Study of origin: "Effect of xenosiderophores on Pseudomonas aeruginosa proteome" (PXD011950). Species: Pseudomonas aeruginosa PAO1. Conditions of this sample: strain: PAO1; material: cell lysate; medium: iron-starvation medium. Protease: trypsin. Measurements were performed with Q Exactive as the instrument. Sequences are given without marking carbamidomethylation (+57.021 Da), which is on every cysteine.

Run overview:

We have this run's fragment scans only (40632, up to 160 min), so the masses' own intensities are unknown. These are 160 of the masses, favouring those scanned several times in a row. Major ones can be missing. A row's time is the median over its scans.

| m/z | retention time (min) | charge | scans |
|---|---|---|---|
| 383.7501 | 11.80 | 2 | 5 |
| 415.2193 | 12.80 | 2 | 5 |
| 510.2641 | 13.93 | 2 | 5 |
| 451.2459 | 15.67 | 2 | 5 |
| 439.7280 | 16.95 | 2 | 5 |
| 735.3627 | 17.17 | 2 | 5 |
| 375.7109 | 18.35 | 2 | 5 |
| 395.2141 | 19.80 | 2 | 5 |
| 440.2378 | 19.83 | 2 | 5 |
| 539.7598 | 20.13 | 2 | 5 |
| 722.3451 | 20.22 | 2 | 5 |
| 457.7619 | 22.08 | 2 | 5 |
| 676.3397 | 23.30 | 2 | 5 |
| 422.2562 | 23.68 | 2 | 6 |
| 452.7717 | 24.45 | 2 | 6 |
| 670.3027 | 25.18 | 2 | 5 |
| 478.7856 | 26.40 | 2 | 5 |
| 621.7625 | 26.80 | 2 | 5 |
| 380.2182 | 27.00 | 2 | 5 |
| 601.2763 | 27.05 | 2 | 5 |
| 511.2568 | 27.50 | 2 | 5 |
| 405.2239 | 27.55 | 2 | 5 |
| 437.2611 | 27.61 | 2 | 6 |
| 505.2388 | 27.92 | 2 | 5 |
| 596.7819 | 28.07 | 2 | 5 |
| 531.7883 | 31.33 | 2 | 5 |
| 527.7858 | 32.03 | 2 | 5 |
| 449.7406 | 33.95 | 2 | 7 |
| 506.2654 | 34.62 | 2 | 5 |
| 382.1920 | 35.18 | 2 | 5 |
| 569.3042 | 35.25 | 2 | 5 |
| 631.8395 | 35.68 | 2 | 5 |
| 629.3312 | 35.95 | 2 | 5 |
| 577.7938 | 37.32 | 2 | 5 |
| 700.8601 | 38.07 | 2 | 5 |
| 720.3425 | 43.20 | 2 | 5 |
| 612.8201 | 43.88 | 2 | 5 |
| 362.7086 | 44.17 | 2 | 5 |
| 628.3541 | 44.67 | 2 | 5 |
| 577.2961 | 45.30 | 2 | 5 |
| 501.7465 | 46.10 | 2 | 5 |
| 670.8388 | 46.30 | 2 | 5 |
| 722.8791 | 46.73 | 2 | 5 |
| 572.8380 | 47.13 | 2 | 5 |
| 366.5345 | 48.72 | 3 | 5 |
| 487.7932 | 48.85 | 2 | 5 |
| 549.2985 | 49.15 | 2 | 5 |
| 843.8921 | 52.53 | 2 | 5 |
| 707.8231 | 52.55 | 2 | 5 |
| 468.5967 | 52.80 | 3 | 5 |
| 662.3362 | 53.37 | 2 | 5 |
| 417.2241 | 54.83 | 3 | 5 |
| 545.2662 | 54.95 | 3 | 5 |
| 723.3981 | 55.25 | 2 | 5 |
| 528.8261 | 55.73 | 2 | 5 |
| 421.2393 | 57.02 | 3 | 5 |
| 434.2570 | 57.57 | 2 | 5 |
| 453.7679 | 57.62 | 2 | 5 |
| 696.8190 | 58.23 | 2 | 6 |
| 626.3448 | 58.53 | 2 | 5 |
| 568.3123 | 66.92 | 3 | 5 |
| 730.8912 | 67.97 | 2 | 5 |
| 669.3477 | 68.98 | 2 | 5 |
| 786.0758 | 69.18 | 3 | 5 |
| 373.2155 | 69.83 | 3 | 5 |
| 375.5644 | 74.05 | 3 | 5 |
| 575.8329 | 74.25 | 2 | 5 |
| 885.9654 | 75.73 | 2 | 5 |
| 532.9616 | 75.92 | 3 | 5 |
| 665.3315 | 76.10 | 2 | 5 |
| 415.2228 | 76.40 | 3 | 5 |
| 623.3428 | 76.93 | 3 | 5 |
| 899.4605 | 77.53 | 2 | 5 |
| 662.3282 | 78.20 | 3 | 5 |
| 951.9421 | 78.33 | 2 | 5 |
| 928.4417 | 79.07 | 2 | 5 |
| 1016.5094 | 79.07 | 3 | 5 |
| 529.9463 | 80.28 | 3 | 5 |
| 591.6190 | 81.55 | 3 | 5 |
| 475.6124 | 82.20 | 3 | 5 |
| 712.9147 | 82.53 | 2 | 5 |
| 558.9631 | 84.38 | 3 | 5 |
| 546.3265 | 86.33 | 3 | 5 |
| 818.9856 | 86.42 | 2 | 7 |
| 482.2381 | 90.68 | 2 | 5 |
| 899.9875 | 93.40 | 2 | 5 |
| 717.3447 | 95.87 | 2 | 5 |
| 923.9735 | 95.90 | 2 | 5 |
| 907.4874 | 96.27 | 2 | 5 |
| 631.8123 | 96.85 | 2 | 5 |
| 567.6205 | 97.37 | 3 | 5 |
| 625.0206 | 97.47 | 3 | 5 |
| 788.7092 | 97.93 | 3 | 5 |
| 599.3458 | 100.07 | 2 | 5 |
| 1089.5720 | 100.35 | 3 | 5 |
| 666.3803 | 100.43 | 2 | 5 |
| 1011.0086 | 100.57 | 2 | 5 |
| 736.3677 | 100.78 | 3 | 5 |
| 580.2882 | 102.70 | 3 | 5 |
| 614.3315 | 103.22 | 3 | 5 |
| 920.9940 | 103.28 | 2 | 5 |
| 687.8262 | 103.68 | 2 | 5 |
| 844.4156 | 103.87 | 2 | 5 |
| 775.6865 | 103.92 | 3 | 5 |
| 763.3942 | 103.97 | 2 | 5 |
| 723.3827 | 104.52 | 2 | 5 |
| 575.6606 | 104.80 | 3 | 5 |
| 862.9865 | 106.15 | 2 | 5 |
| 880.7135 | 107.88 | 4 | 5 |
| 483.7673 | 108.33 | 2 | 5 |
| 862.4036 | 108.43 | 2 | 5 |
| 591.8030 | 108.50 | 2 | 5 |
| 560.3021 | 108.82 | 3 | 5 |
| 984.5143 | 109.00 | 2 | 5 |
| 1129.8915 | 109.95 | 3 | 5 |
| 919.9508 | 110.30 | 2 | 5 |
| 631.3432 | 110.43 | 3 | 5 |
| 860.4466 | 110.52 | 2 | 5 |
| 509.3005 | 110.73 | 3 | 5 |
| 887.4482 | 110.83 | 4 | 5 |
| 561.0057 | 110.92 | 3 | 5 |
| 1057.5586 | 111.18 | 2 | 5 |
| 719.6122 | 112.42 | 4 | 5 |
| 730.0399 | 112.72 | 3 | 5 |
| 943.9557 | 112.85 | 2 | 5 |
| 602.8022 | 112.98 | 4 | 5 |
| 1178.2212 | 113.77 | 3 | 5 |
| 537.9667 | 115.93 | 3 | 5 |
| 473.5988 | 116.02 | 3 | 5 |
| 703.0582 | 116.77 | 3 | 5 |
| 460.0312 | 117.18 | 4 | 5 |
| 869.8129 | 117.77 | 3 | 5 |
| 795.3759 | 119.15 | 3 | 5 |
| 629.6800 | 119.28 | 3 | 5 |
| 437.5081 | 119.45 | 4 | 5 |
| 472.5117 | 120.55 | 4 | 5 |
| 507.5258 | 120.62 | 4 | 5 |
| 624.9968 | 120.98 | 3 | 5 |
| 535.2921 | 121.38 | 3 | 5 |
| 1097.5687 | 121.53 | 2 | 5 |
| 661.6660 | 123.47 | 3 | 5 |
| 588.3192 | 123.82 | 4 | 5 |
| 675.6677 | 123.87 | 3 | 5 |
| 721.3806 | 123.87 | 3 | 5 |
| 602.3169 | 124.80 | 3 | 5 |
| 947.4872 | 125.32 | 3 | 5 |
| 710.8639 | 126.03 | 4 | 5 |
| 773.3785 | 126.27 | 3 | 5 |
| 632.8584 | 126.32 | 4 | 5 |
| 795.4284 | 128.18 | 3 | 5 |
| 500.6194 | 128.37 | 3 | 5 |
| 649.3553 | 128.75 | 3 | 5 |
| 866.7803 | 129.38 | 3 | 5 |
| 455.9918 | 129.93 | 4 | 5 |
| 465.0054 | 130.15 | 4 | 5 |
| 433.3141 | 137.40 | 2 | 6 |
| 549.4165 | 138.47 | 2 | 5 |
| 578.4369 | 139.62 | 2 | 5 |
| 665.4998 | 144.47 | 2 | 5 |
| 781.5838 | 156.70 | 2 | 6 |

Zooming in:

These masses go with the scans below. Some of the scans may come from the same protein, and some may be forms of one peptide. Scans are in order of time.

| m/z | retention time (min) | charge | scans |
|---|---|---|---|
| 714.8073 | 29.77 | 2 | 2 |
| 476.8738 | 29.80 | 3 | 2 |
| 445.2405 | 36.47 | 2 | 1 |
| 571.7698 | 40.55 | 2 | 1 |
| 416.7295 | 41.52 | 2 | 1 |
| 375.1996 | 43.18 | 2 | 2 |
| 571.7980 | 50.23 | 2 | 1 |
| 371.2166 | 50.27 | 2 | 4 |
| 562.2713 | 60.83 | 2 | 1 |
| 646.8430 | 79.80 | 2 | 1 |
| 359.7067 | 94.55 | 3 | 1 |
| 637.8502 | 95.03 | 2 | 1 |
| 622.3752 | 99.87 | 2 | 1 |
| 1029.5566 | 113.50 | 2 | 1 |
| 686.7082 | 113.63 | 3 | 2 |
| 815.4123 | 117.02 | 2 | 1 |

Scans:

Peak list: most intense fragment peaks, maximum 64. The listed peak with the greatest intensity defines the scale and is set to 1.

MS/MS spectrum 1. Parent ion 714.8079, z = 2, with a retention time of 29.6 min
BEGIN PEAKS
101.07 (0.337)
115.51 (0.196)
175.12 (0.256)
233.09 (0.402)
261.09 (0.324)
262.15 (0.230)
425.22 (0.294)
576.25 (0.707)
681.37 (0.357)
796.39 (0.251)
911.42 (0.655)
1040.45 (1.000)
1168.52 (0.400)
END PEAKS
Peak identities: y1 = 175.12, y2 = 262.15, y3 = 425.22, y5 = 681.37, y6 = 796.39, y7 = 911.42, y8 = 1040.45, y9 = 1168.52, b2 = 261.09, y9-NH3^2+ = 576.25, a2 = 233.09, imm(Q) = 101.07
Candidate peptides:
1. MEQEDDKQYSR, 0.99
Source protein: Transcriptional antiactivator ExsD (exsD, Q9I321)

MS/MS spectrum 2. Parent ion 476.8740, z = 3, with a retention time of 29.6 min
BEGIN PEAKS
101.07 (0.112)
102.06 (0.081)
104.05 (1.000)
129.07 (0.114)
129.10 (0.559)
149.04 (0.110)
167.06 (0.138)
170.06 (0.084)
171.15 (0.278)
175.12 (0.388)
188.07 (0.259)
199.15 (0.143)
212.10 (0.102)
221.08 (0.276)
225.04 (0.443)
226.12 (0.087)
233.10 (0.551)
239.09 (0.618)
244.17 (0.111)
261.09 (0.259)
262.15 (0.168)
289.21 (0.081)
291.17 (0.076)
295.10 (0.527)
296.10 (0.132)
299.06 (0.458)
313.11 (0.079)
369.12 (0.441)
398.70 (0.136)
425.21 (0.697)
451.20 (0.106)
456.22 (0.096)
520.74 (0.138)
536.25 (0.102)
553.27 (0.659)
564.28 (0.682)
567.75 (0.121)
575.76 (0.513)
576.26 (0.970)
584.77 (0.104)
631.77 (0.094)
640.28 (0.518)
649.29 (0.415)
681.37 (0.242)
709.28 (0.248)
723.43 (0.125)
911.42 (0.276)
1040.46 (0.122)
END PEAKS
Same neutral mass as scan 1, at another charge and at about the same time. The peaks in common include scan 1's b2, y1, y2, y3, y5, y7 and y8.
Peak identities: y1 = 175.12, y2 = 262.15, y3 = 425.21, y4 = 553.27, y5 = 681.37, y6^2+ = 398.70, y7 = 911.42, y7^2+ = 456.22, y8 = 1040.46, y8^2+ = 520.74, y9^2+ = 584.77, y10^2+ = 649.29, b2 = 261.09, y4-NH3 = 536.25, y9-H2O^2+ = 575.76, y9-NH3^2+ = 576.26, y10-H2O^2+ = 640.28, a2 = 233.10, imm(Q) = 101.07, imm(E) = 102.06, imm(M) = 104.05
Candidate peptides:
1. MEQEDDKQYSR, 0.99
Source protein: Transcriptional antiactivator ExsD (exsD, Q9I321)

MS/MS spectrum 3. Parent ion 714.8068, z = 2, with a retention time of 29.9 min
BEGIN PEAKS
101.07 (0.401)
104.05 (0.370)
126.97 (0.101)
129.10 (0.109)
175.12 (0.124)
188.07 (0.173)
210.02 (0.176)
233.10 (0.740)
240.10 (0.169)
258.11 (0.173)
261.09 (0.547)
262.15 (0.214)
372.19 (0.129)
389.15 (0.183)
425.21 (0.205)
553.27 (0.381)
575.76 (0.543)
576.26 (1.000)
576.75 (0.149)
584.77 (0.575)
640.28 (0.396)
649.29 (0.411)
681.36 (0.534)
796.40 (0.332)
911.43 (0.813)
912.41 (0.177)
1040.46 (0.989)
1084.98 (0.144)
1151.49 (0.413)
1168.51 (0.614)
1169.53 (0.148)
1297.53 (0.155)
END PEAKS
The same neutral mass as scan 2, at another charge and at about the same time. Recurring here: scan 2's y2, y3, y4, y5, y7, y8, y9^2+ and y10^2+.
Peak identities: y1 = 175.12, y2 = 262.15, y3 = 425.21, y4 = 553.27, y5 = 681.36, y6 = 796.40, y7 = 911.43, y8 = 1040.46, y9 = 1168.51, y9^2+ = 584.77, y10^2+ = 649.29, b2 = 261.09, b3 = 389.15, y9-NH3 = 1151.49, y9-H2O^2+ = 575.76, y9-NH3^2+ = 576.26, y10-H2O^2+ = 640.28, a2 = 233.10, int. EQ-H2O = 240.10, int. EQ = 258.11, int. DKQ = 372.19, imm(Q) = 101.07, imm(M) = 104.05
Candidate peptides:
1. MEQEDDKQYSR, 0.99
Source protein: Transcriptional antiactivator ExsD (exsD, Q9I321)

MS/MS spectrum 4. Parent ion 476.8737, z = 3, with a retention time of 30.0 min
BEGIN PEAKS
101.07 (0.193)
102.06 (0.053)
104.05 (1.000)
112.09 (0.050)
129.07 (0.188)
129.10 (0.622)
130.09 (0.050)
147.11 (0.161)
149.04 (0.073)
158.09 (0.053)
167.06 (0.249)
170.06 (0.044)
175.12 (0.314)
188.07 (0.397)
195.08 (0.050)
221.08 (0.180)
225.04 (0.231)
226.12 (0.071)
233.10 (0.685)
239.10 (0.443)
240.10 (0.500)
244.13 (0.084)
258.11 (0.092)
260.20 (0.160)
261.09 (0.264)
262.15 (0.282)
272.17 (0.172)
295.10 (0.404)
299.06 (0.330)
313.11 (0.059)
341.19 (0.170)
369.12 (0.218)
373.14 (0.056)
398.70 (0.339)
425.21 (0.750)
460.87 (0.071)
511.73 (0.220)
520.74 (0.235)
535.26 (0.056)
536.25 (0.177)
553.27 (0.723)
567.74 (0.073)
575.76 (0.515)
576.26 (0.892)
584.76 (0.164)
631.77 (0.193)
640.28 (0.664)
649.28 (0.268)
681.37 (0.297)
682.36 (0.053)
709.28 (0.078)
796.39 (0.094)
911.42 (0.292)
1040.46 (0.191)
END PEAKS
The same neutral mass as scan 3, at another charge and at about the same time. Recurring here: that scan's y3, y4, y5, y6, y7, y8, y9^2+ and y10^2+.
Peak identities: y1 = 175.12, y2 = 262.15, y3 = 425.21, y4 = 553.27, y5 = 681.37, y5^2+ = 341.19, y6 = 796.39, y6^2+ = 398.70, y7 = 911.42, y8 = 1040.46, y8^2+ = 520.74, y9^2+ = 584.76, y10^2+ = 649.28, b2 = 261.09, y1-NH3 = 158.09, y4-H2O = 535.26, y4-NH3 = 536.25, y8-H2O^2+ = 511.73, y9-H2O^2+ = 575.76, y9-NH3^2+ = 576.26, y10-H2O^2+ = 640.28, a2 = 233.10, int. EQ-H2O = 240.10, int. DK = 244.13, int. EQ = 258.11, int. QED = 373.14, imm(Q) = 101.07, imm(E) = 102.06, imm(M) = 104.05, imm(R-NH3) = 112.09
Candidate peptides:
1. MEQEDDKQYSR, 0.99
Source protein: Transcriptional antiactivator ExsD (exsD, Q9I321)

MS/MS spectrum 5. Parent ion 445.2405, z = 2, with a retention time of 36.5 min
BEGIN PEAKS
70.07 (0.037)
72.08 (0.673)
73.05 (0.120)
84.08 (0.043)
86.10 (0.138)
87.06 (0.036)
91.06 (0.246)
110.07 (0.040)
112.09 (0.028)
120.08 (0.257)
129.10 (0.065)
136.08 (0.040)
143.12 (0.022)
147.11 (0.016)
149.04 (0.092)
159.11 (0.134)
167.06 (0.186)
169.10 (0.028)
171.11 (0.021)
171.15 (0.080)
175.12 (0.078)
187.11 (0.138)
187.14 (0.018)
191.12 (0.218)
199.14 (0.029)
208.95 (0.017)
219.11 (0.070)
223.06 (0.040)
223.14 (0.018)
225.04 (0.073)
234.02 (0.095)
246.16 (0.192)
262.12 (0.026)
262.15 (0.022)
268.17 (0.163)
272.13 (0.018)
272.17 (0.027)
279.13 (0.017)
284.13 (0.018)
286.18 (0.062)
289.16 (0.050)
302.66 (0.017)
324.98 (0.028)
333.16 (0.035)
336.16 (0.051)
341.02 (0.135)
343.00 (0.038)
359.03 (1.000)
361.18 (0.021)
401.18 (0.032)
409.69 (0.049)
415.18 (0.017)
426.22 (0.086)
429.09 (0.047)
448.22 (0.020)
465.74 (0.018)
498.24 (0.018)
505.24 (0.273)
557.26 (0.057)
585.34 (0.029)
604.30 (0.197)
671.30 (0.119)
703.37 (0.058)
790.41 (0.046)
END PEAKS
Peak identities: y1 = 175.12, y2 = 246.16, y3 = 361.18, y4 = 448.22, y5 = 505.24, y6 = 604.30, y6^2+ = 302.66, y7 = 703.37, y8 = 790.41, b2 = 187.11, b3 = 286.18, b2-H2O = 169.10, b3-H2O = 268.17, a2 = 159.11, imm(V) = 72.08, imm(R-NH3) = 112.09
Candidate peptides:
1. VSVVGSDAR, 0.99
Source protein: Transcriptional antiactivator ExsD (exsD, Q9I321)
Probable second peptide in the scan: AFNMHNR (2+), giving b2 = 219.11, y2 = 289.16, b3 = 333.16, y3 = 426.22, y4 = 557.26, y5 = 671.30

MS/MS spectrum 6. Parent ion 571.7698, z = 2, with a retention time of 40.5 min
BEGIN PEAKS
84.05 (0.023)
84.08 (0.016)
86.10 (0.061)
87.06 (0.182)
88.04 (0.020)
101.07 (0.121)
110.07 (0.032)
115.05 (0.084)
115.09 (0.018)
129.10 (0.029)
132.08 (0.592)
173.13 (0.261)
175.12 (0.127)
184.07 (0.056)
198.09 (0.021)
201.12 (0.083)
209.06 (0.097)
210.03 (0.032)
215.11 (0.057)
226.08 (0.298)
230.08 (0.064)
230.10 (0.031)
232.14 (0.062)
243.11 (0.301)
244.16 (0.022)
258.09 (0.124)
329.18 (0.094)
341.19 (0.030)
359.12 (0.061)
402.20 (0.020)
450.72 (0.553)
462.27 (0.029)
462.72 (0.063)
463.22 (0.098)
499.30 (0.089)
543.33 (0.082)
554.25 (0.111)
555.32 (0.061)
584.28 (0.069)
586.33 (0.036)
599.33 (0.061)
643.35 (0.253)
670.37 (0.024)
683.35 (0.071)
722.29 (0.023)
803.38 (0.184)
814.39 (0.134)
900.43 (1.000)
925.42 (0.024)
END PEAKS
Peak identities: y1 = 175.12, y2 = 232.14, y5 = 499.30, y6 = 586.33, y7 = 643.35, y8 = 803.38, y8^2+ = 402.20, y9 = 900.43, y9^2+ = 450.72, b2 = 243.11, b2-NH3 = 226.08, a1 = 87.06, a2 = 215.11, int. PC-CO = 230.10, int. PC = 258.09, imm(Q-NH3) = 84.05, imm(L/I) = 86.10, imm(Q) = 101.07
Candidate peptides:
1. NQPCGSGPLGR, 0.99
Source protein: Bifunctional alpha/beta hydrolase/class I SAM-dependent methyltransferase (PA2540, Q9I0U4)
Probable second peptide in the scan: SLQMVDQHGK (2+), giving b2 = 201.12, b3 = 329.18, y3 = 341.19, y5 = 584.28, y6 = 683.35, y7 = 814.39

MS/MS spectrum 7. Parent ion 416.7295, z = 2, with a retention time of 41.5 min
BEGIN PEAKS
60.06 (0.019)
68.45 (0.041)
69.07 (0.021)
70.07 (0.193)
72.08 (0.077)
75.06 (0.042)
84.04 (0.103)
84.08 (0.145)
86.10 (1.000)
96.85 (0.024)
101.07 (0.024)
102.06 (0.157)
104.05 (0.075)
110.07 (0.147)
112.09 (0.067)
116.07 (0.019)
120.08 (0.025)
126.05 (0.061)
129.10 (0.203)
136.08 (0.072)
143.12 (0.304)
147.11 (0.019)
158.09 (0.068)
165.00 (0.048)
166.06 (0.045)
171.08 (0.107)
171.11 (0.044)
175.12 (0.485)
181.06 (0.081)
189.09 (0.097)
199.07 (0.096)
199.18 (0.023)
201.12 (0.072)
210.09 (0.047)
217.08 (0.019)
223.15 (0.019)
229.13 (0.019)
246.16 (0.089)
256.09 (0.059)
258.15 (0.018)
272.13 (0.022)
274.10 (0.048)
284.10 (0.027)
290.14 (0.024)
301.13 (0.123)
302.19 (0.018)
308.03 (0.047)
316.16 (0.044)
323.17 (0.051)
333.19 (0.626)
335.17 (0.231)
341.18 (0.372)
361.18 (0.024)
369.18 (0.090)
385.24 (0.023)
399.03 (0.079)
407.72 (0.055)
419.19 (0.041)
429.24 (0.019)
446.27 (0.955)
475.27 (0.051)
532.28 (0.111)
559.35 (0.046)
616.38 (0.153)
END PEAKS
Peak identities: y1 = 175.12, y2 = 246.16, y3 = 333.19, y4 = 446.27, y5 = 559.35, y6 = 616.38, b2 = 217.08, b3 = 274.10, y1-NH3 = 158.09, y2-NH3 = 229.13, y3-NH3 = 316.16, y4-NH3 = 429.24, b2-H2O = 199.07, b3-H2O = 256.09, b4-H2O = 369.18, a1 = 102.06, a2 = 189.09, precursor-H2O^2+ = 407.72, int. GI-CO = 143.12, int. GI = 171.11, int. IS = 201.12, int. SGI = 258.15, imm(E-H2O) = 84.04, imm(L/I) = 86.10, imm(R-NH3) = 112.09
Candidate peptides:
1. ESGIISAR, 0.99
Source protein: Transcriptional antiactivator ExsD (exsD, Q9I321)

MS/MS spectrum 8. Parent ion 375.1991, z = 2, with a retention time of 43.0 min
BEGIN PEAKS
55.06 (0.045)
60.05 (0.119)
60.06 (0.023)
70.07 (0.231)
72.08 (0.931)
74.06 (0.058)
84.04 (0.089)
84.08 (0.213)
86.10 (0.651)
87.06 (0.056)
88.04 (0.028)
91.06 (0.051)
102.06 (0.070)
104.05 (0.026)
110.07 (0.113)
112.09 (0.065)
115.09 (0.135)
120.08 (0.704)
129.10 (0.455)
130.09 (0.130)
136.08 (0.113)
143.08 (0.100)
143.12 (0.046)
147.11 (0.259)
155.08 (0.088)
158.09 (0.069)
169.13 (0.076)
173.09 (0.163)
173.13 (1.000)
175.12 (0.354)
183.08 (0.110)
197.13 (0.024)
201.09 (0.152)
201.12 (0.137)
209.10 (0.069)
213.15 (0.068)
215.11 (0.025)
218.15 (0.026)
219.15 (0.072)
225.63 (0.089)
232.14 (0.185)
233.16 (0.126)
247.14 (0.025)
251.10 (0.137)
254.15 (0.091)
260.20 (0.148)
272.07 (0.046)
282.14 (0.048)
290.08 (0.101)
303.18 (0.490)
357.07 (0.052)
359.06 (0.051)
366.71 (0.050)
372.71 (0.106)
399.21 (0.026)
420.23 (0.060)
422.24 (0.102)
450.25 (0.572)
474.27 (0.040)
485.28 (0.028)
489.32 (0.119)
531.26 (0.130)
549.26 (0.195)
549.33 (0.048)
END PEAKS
Peak identities: y1 = 175.12, y2 = 232.14, y3 = 303.18, y4 = 450.25, y4^2+ = 225.63, b2 = 201.09, y1-NH3 = 158.09, y2-NH3 = 215.11, b2-H2O = 183.08, b3-H2O = 282.14, a1 = 102.06, a2 = 173.09, imm(V) = 72.08, imm(E-H2O) = 84.04, imm(R-NH3) = 112.09, imm(F) = 120.08
Candidate peptides:
1. EAVFAGR, 0.95
Source protein: Transcriptional antiactivator ExsD (exsD, Q9I321)

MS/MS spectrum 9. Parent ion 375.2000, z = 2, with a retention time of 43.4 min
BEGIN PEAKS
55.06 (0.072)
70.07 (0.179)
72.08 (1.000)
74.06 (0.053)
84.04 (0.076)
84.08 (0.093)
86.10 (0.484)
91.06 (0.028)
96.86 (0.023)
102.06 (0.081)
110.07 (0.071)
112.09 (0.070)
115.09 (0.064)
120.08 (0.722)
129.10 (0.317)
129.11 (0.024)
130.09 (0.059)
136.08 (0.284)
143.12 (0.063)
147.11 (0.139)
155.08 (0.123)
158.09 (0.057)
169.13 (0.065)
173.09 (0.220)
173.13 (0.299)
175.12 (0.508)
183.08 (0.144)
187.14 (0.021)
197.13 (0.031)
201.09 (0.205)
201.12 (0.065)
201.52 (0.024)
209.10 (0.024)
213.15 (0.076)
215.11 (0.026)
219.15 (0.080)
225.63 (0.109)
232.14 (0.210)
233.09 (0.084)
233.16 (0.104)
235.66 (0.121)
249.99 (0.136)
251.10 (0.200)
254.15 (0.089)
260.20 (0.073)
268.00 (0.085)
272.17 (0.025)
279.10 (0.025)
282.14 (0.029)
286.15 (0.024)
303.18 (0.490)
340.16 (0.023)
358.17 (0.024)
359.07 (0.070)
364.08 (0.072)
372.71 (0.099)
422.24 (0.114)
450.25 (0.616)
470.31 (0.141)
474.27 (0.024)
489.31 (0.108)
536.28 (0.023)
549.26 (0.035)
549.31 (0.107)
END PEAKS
The same precursor as scan 8 and at about the same time. Shared peaks include that scan's b2, y1, y2, y3, y4 and y4^2+.
Peak identities: y1 = 175.12, y2 = 232.14, y3 = 303.18, y4 = 450.25, y4^2+ = 225.63, y5 = 549.31, b2 = 201.09, y1-NH3 = 158.09, y2-NH3 = 215.11, y3-NH3 = 286.15, b2-H2O = 183.08, b3-H2O = 282.14, a1 = 102.06, a2 = 173.09, imm(V) = 72.08, imm(E-H2O) = 84.04, imm(R-NH3) = 112.09, imm(F) = 120.08, imm(R) = 129.11
Candidate peptides:
1. EAVFAGR, 0.99
Source protein: Transcriptional antiactivator ExsD (exsD, Q9I321)

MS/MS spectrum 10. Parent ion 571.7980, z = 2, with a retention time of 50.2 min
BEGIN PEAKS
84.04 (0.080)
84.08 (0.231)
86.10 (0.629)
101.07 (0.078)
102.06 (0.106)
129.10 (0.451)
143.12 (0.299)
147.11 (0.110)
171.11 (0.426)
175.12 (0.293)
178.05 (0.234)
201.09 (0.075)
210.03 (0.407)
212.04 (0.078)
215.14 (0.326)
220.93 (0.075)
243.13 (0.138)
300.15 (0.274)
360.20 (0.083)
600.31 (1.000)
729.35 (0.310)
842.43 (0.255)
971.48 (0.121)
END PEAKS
Peak identities: y1 = 175.12, y5 = 600.31, y6 = 729.35, y8 = 971.48, b2 = 171.11, b3 = 300.15, a2 = 143.12, int. AE = 201.09, int. EL-CO = 215.14, int. EL = 243.13, imm(E-H2O) = 84.04, imm(L/I) = 86.10, imm(Q) = 101.07, imm(E) = 102.06
Candidate peptides:
1. VAELEPEQAR picked at isotope +1, 0.99
Source protein: Transcriptional antiactivator ExsD (exsD, Q9I321)

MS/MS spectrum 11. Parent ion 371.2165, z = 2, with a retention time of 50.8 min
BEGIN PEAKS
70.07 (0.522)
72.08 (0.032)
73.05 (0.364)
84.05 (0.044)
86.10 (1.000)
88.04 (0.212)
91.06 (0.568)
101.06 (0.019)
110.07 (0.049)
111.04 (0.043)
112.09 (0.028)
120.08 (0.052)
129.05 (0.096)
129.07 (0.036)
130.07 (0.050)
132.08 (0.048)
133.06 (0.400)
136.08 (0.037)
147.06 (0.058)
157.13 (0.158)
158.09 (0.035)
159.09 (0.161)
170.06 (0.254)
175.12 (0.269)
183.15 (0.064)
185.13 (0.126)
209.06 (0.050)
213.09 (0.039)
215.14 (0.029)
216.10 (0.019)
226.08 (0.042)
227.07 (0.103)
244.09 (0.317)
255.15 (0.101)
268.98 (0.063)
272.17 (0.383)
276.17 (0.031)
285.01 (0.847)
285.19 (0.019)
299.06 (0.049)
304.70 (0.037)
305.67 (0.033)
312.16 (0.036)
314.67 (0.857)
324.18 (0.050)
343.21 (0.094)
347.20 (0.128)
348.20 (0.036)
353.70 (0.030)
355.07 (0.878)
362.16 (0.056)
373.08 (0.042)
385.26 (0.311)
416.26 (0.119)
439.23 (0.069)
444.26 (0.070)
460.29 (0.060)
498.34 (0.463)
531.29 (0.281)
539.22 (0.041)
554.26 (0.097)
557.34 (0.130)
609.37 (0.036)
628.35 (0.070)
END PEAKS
Peak identities: y1 = 175.12, y2 = 272.17, y3 = 385.26, y4 = 498.34, b2 = 129.07, b3 = 244.09, y1-NH3 = 158.09, y2-NH3 = 255.15, b3-H2O = 226.08, a3 = 216.10, imm(P) = 70.07, imm(L/I) = 86.10, imm(D) = 88.04, imm(R-NH3) = 112.09
Candidate peptides:
1. GADLIPR, 0.50
2. GADLLPR, 0.50
Source protein: TonB-dependent receptor (PA2070, Q9I245)

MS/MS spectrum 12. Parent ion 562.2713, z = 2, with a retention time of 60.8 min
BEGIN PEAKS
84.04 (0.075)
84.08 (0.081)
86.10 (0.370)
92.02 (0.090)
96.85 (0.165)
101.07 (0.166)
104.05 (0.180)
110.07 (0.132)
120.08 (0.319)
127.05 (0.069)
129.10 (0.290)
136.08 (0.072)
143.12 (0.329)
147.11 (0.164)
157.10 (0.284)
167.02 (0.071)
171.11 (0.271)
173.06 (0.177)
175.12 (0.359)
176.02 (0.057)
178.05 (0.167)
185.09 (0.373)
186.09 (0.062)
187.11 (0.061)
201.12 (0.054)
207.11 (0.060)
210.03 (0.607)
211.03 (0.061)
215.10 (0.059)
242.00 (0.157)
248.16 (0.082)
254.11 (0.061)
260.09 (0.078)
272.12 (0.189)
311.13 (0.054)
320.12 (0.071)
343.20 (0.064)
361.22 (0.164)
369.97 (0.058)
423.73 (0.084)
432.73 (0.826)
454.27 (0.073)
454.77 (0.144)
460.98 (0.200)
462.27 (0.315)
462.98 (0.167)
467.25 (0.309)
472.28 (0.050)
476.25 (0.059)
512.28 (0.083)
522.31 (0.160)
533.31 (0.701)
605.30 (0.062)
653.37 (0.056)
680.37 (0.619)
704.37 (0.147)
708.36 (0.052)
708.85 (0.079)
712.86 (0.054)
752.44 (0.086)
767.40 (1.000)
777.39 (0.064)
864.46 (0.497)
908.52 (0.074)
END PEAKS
Peak identities: y1 = 175.12, y3 = 361.22, y4 = 462.27, y5 = 533.31, y6 = 680.37, y7 = 767.40, y8 = 864.46, y8^2+ = 432.73, y9^2+ = 476.25, b2 = 173.06, b3 = 260.09, y8-H2O^2+ = 423.73, y9-H2O^2+ = 467.25, int. SP-CO = 157.10, int. SP = 185.09, int. SV = 187.11, int. SPS-H2O = 254.11, int. SPS = 272.12, imm(F) = 120.08
Candidate peptides:
1. GDSPSFATSVR, 0.99
Source protein: Bifunctional alpha/beta hydrolase/class I SAM-dependent methyltransferase (PA2540, Q9I0U4)

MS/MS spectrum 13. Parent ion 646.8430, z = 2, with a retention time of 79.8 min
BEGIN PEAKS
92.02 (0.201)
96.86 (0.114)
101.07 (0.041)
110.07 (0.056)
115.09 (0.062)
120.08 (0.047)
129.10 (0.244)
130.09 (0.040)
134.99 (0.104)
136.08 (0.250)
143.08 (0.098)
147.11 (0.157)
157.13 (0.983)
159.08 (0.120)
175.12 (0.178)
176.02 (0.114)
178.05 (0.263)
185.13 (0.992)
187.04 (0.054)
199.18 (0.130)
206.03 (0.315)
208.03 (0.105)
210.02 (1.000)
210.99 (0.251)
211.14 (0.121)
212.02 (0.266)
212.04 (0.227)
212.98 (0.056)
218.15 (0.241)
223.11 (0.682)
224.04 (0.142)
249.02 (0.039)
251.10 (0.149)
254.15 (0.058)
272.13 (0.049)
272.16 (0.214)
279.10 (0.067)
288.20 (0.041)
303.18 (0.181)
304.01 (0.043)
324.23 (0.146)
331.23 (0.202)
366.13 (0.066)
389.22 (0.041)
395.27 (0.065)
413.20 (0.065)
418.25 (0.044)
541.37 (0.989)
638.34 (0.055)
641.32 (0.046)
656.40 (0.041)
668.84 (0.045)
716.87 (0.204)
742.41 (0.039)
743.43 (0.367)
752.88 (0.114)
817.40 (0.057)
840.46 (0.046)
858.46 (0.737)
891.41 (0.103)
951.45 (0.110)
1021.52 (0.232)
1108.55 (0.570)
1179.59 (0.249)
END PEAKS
Peak identities: y1 = 147.11, y2 = 218.15, y3 = 331.23, y5 = 541.37, y6 = 656.40, y7 = 743.43, y8 = 858.46, y9 = 1021.52, y10 = 1108.55, y11 = 1179.59, b2 = 185.13, b3 = 272.16, y1-H2O = 129.10, y1-NH3 = 130.09, b3-H2O = 254.15, a2 = 157.13, int. AS = 159.08, int. PL = 211.14, int. SY-CO = 223.11, int. SY = 251.10, int. YD = 279.10, int. PLI = 324.23, int. SYD = 366.13, int. PLIA = 395.27, int. SDPL = 413.20, imm(Y) = 136.08
Candidate peptides:
1. IASYDSDPLIAK, 0.99
Source protein: Bifunctional alpha/beta hydrolase/class I SAM-dependent methyltransferase (PA2540, Q9I0U4)

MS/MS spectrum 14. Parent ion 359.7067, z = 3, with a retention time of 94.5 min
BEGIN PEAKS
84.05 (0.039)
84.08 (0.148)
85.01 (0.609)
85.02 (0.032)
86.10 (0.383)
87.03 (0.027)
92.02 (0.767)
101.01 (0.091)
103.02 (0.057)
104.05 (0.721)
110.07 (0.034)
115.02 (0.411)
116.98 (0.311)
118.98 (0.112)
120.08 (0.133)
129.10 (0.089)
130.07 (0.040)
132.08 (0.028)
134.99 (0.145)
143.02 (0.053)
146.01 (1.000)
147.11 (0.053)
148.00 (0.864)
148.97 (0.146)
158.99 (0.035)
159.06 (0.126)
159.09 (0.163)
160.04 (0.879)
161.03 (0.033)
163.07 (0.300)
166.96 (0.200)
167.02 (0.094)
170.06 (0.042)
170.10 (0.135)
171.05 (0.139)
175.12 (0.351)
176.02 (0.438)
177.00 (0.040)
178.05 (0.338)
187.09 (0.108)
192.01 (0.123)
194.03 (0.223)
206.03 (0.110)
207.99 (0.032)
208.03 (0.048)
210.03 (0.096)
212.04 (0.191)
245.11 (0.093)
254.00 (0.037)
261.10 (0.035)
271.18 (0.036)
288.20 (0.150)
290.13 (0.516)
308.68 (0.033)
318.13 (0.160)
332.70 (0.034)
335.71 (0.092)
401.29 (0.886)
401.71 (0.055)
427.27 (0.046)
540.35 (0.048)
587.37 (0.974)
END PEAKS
Peak identities: none made
Candidate peptides: no peptide assigned

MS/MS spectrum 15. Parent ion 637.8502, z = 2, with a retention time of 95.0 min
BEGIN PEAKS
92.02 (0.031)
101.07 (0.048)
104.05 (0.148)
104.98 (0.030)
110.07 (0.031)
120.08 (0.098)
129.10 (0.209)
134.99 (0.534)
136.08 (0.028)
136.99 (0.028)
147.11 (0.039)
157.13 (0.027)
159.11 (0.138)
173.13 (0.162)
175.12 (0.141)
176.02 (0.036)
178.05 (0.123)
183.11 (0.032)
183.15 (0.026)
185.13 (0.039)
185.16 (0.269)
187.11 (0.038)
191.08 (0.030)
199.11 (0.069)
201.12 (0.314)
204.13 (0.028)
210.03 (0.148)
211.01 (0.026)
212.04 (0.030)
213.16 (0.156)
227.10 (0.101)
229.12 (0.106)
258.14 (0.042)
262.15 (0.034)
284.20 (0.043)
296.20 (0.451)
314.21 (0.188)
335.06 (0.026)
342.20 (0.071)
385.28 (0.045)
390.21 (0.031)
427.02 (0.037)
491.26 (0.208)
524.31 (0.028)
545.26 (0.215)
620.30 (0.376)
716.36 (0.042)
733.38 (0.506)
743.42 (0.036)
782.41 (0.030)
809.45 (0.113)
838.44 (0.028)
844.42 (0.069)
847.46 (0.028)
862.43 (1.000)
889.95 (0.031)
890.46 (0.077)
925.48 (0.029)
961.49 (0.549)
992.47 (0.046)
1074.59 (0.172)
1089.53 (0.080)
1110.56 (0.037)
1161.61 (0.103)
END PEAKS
Peak identities: y1 = 175.12, y2 = 262.15, y3 = 390.21, y4 = 491.26, y5 = 620.30, y6 = 733.38, y7 = 862.43, y8 = 961.49, y9 = 1074.59, y10 = 1161.61, b2 = 201.12, b3 = 314.21, y6-NH3 = 716.36, y7-H2O = 844.42, b2-H2O = 183.11, b3-H2O = 296.20, b5-H2O = 524.31, a2 = 173.13, int. LV-CO = 185.16, int. LV = 213.16, int. VE = 229.12, int. LVE = 342.20, imm(Q) = 101.07
Candidate peptides:
1. LSLVELETQSR, 0.99
Source protein: Transcriptional antiactivator ExsD (exsD, Q9I321)

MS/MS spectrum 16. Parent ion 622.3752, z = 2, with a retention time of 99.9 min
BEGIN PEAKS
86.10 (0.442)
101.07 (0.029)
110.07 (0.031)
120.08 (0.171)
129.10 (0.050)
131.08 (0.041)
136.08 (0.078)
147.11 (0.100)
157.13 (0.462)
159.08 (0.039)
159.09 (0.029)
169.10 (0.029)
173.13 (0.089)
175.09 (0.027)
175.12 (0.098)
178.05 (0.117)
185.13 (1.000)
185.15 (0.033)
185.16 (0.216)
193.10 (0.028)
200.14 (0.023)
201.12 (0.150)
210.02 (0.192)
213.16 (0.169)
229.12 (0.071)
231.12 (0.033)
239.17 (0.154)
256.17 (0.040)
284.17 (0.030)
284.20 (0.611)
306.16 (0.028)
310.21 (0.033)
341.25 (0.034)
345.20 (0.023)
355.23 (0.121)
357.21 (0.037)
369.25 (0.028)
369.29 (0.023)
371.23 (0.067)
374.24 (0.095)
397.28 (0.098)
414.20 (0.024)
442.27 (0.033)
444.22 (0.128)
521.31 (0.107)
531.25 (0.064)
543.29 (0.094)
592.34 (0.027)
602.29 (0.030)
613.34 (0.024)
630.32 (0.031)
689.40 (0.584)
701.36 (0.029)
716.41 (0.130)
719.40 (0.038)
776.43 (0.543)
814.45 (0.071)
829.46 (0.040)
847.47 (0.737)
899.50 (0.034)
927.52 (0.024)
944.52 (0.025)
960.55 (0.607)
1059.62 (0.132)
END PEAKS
Peak identities: y1 = 147.11, y3 = 374.24, y4 = 521.31, y5 = 592.34, y6 = 689.40, y6^2+ = 345.20, y7 = 776.43, y8 = 847.47, y9 = 960.55, y10 = 1059.62, b2 = 185.13, b3 = 284.20, b4 = 397.28, y1-H2O = 129.10, y3-NH3 = 357.21, y8-H2O = 829.46, a2 = 157.13, int. AS-CO = 131.08, int. AS = 159.08, int. PA = 169.10, int. LV-CO = 185.16, int. LV = 213.16, int. VLAS = 371.23, int. PAFQ = 444.22, int. PAFQV = 543.29, imm(L/I) = 86.10, imm(Q) = 101.07, imm(F) = 120.08
Candidate peptides:
1. ALVLASPAFQVK, 0.99
Source protein: Bifunctional alpha/beta hydrolase/class I SAM-dependent methyltransferase (PA2540, Q9I0U4)

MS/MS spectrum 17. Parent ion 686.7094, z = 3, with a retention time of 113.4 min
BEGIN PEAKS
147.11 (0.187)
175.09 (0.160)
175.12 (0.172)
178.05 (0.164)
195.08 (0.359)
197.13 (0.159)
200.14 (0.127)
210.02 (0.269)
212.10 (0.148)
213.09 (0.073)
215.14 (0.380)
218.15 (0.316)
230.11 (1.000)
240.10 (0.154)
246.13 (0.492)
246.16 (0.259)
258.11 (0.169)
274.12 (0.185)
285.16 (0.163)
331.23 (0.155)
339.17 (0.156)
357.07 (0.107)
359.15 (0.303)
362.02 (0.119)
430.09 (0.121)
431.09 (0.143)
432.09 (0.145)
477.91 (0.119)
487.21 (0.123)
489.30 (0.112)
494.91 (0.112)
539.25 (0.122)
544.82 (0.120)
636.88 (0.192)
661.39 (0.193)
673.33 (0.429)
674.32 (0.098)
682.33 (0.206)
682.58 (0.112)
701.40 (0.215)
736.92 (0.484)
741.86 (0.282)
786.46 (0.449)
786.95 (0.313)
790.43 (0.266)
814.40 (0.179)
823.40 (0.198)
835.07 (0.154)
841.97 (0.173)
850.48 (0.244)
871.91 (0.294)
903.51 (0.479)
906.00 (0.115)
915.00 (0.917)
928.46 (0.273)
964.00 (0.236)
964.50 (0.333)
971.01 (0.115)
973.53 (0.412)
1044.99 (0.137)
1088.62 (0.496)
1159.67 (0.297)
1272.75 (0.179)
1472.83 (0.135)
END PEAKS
Peak identities: y1 = 147.11, y2 = 218.15, y3 = 331.23, y5 = 489.30, y7 = 661.39, y8 = 790.43, y9 = 903.51, y11 = 1088.62, y11^2+ = 544.82, y12 = 1159.67, y13 = 1272.75, y13^2+ = 636.88, y14^2+ = 701.40, y15 = 1472.83, y15^2+ = 736.92, y16^2+ = 786.46, y17^2+ = 850.48, y18^2+ = 915.00, b2 = 230.11, b3 = 359.15, b4 = 487.21, y2-H2O = 200.14, y17-NH3^2+ = 841.97, y18-H2O^2+ = 906.00, b2-H2O = 212.10, b2-NH3 = 213.09, int. QE-H2O = 240.10, int. QE = 258.11
Candidate peptides:
1. TQEQVAELAGKLETASALAK, 0.99
Source protein: Transcriptional antiactivator ExsD (exsD, Q9I321)

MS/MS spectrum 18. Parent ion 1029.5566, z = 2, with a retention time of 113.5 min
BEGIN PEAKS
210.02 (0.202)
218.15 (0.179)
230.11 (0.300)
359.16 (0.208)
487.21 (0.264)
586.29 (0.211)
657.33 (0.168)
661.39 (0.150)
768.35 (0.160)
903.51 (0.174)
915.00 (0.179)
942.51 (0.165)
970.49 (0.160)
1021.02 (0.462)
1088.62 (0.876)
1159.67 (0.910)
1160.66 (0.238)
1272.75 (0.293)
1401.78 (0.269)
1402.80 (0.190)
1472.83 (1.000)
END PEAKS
The same neutral mass as scan 17, in a different charge state and at about the same time. Shared peaks include scan 17's y2, y7, y9, y11, y12, y13, y15 and y18^2+.
Peak identities: y2 = 218.15, y7 = 661.39, y9 = 903.51, y11 = 1088.62, y12 = 1159.67, y13 = 1272.75, y14 = 1401.78, y15 = 1472.83, y18^2+ = 915.00, b2 = 230.11, b3 = 359.16, b4 = 487.21, b5 = 586.29, b6 = 657.33, b9 = 970.49, b7-H2O = 768.35
Candidate peptides:
1. TQEQVAELAGKLETASALAK, 0.99
Source protein: Transcriptional antiactivator ExsD (exsD, Q9I321)

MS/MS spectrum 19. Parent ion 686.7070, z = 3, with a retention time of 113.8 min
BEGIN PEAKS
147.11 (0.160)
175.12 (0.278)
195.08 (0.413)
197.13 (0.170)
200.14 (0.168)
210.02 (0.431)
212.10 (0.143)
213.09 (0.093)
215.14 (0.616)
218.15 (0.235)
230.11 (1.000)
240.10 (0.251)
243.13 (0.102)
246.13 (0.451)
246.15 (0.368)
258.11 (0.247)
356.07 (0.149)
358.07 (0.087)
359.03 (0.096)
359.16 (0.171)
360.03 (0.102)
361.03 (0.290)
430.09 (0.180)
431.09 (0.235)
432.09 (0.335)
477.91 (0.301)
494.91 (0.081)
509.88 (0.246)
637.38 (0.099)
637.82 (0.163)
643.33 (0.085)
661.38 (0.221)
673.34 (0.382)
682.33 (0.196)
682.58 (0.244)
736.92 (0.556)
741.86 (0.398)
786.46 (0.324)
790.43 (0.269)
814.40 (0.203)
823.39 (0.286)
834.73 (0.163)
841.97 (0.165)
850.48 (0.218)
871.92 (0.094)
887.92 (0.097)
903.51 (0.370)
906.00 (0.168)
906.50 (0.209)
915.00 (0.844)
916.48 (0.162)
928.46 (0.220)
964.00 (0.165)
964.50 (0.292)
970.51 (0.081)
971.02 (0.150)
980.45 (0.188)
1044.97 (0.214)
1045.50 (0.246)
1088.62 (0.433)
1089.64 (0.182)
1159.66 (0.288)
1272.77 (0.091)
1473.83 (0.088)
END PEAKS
The same neutral mass as scan 18, in a different charge state and at about the same time. The peaks in common include that scan's b2, b3, y2, y7, y9, y11, y12 and y18^2+.
Peak identities: y1 = 147.11, y2 = 218.15, y7 = 661.38, y8 = 790.43, y9 = 903.51, y11 = 1088.62, y12 = 1159.66, y15^2+ = 736.92, y16^2+ = 786.46, y17^2+ = 850.48, y18^2+ = 915.00, b2 = 230.11, b3 = 359.16, y2-H2O = 200.14, y17-NH3^2+ = 841.97, y18-H2O^2+ = 906.00, y19-NH3^2+ = 970.51, b2-H2O = 212.10, b2-NH3 = 213.09, y18-H2O^2+ isotope = 906.50
Candidate peptides:
1. TQEQVAELAGKLETASALAK, 0.99
Source protein: Transcriptional antiactivator ExsD (exsD, Q9I321)

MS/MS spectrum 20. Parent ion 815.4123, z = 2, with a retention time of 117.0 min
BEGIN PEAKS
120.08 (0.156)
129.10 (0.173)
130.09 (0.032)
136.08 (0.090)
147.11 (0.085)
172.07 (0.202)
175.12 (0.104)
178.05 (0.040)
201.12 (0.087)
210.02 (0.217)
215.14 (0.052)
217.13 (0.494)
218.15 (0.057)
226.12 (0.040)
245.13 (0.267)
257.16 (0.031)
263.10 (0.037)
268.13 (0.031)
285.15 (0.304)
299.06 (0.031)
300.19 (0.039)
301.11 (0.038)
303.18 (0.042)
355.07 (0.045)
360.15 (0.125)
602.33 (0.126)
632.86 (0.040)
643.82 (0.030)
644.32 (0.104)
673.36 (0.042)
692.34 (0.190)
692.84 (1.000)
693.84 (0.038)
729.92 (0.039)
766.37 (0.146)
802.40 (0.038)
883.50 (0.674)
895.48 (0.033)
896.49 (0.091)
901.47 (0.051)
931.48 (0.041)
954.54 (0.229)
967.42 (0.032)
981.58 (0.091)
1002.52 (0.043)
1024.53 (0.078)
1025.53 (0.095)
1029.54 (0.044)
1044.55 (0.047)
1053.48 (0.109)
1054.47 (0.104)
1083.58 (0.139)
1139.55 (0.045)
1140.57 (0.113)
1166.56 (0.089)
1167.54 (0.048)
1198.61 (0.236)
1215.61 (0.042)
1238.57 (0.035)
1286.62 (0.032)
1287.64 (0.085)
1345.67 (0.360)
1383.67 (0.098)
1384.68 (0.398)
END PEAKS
Peak identities: y1 = 175.12, y2 = 303.18, y5 = 602.33, y6 = 673.36, y8 = 883.50, y9 = 954.54, y10 = 1083.58, y12 = 1345.67, b2 = 172.07, b3 = 285.15, b12 = 1198.61, b3-NH3 = 268.13, a3 = 257.16, imm(F) = 120.08
Candidate peptides:
1. NGIFDEAPLAGLEQR, 0.99
Source protein: Serine protease (PA1327, Q9I417)

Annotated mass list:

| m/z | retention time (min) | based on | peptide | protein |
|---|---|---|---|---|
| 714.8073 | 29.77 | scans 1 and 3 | MEQEDDKQYSR | exsD |
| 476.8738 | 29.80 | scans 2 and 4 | MEQEDDKQYSR | exsD |
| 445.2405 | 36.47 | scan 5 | VSVVGSDAR | exsD |
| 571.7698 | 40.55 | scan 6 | NQPCGSGPLGR | Bifunctional alpha/beta hydrolase/class I SAM-dependent methyltransferase (Q9I0U4) |
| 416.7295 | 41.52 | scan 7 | ESGIISAR | exsD |
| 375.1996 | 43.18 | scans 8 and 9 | EAVFAGR | exsD |
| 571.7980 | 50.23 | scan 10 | VAELEPEQAR picked at isotope +1 | exsD |
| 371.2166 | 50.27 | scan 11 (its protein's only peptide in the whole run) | GADLIPR (I or L uncertain) | TonB-dependent receptor (Q9I245) (rests on one peptide) |
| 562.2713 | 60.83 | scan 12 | GDSPSFATSVR | Bifunctional alpha/beta hydrolase/class I SAM-dependent methyltransferase (Q9I0U4) |
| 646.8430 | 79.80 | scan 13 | IASYDSDPLIAK | Bifunctional alpha/beta hydrolase/class I SAM-dependent methyltransferase (Q9I0U4) |
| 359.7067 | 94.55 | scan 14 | unassigned | - |
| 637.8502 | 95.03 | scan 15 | LSLVELETQSR | exsD |
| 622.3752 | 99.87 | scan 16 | ALVLASPAFQVK | Bifunctional alpha/beta hydrolase/class I SAM-dependent methyltransferase (Q9I0U4) |
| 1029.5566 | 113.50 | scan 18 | TQEQVAELAGKLETASALAK | exsD |
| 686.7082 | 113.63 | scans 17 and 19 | TQEQVAELAGKLETASALAK | exsD |
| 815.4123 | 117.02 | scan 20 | NGIFDEAPLAGLEQR | Serine protease (Q9I417) |

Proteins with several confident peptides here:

- Scans 1, 2, 3, 4, 5, 7, 8, 9, 10, 15, 17, 18 and 19: 7 peptides of Transcriptional antiactivator ExsD (exsD, Q9I321). These scans cover residues 1-18, 20-28, 44-51, 144-154, 166-175 and 188-207 of its 276 residues.
- Scans 6, 12, 13 and 16: 4 peptides of Bifunctional alpha/beta hydrolase/class I SAM-dependent methyltransferase (PA2540, Q9I0U4). These scans cover residues 79-89, 134-145, 183-194 and 359-369 of its 586 residues.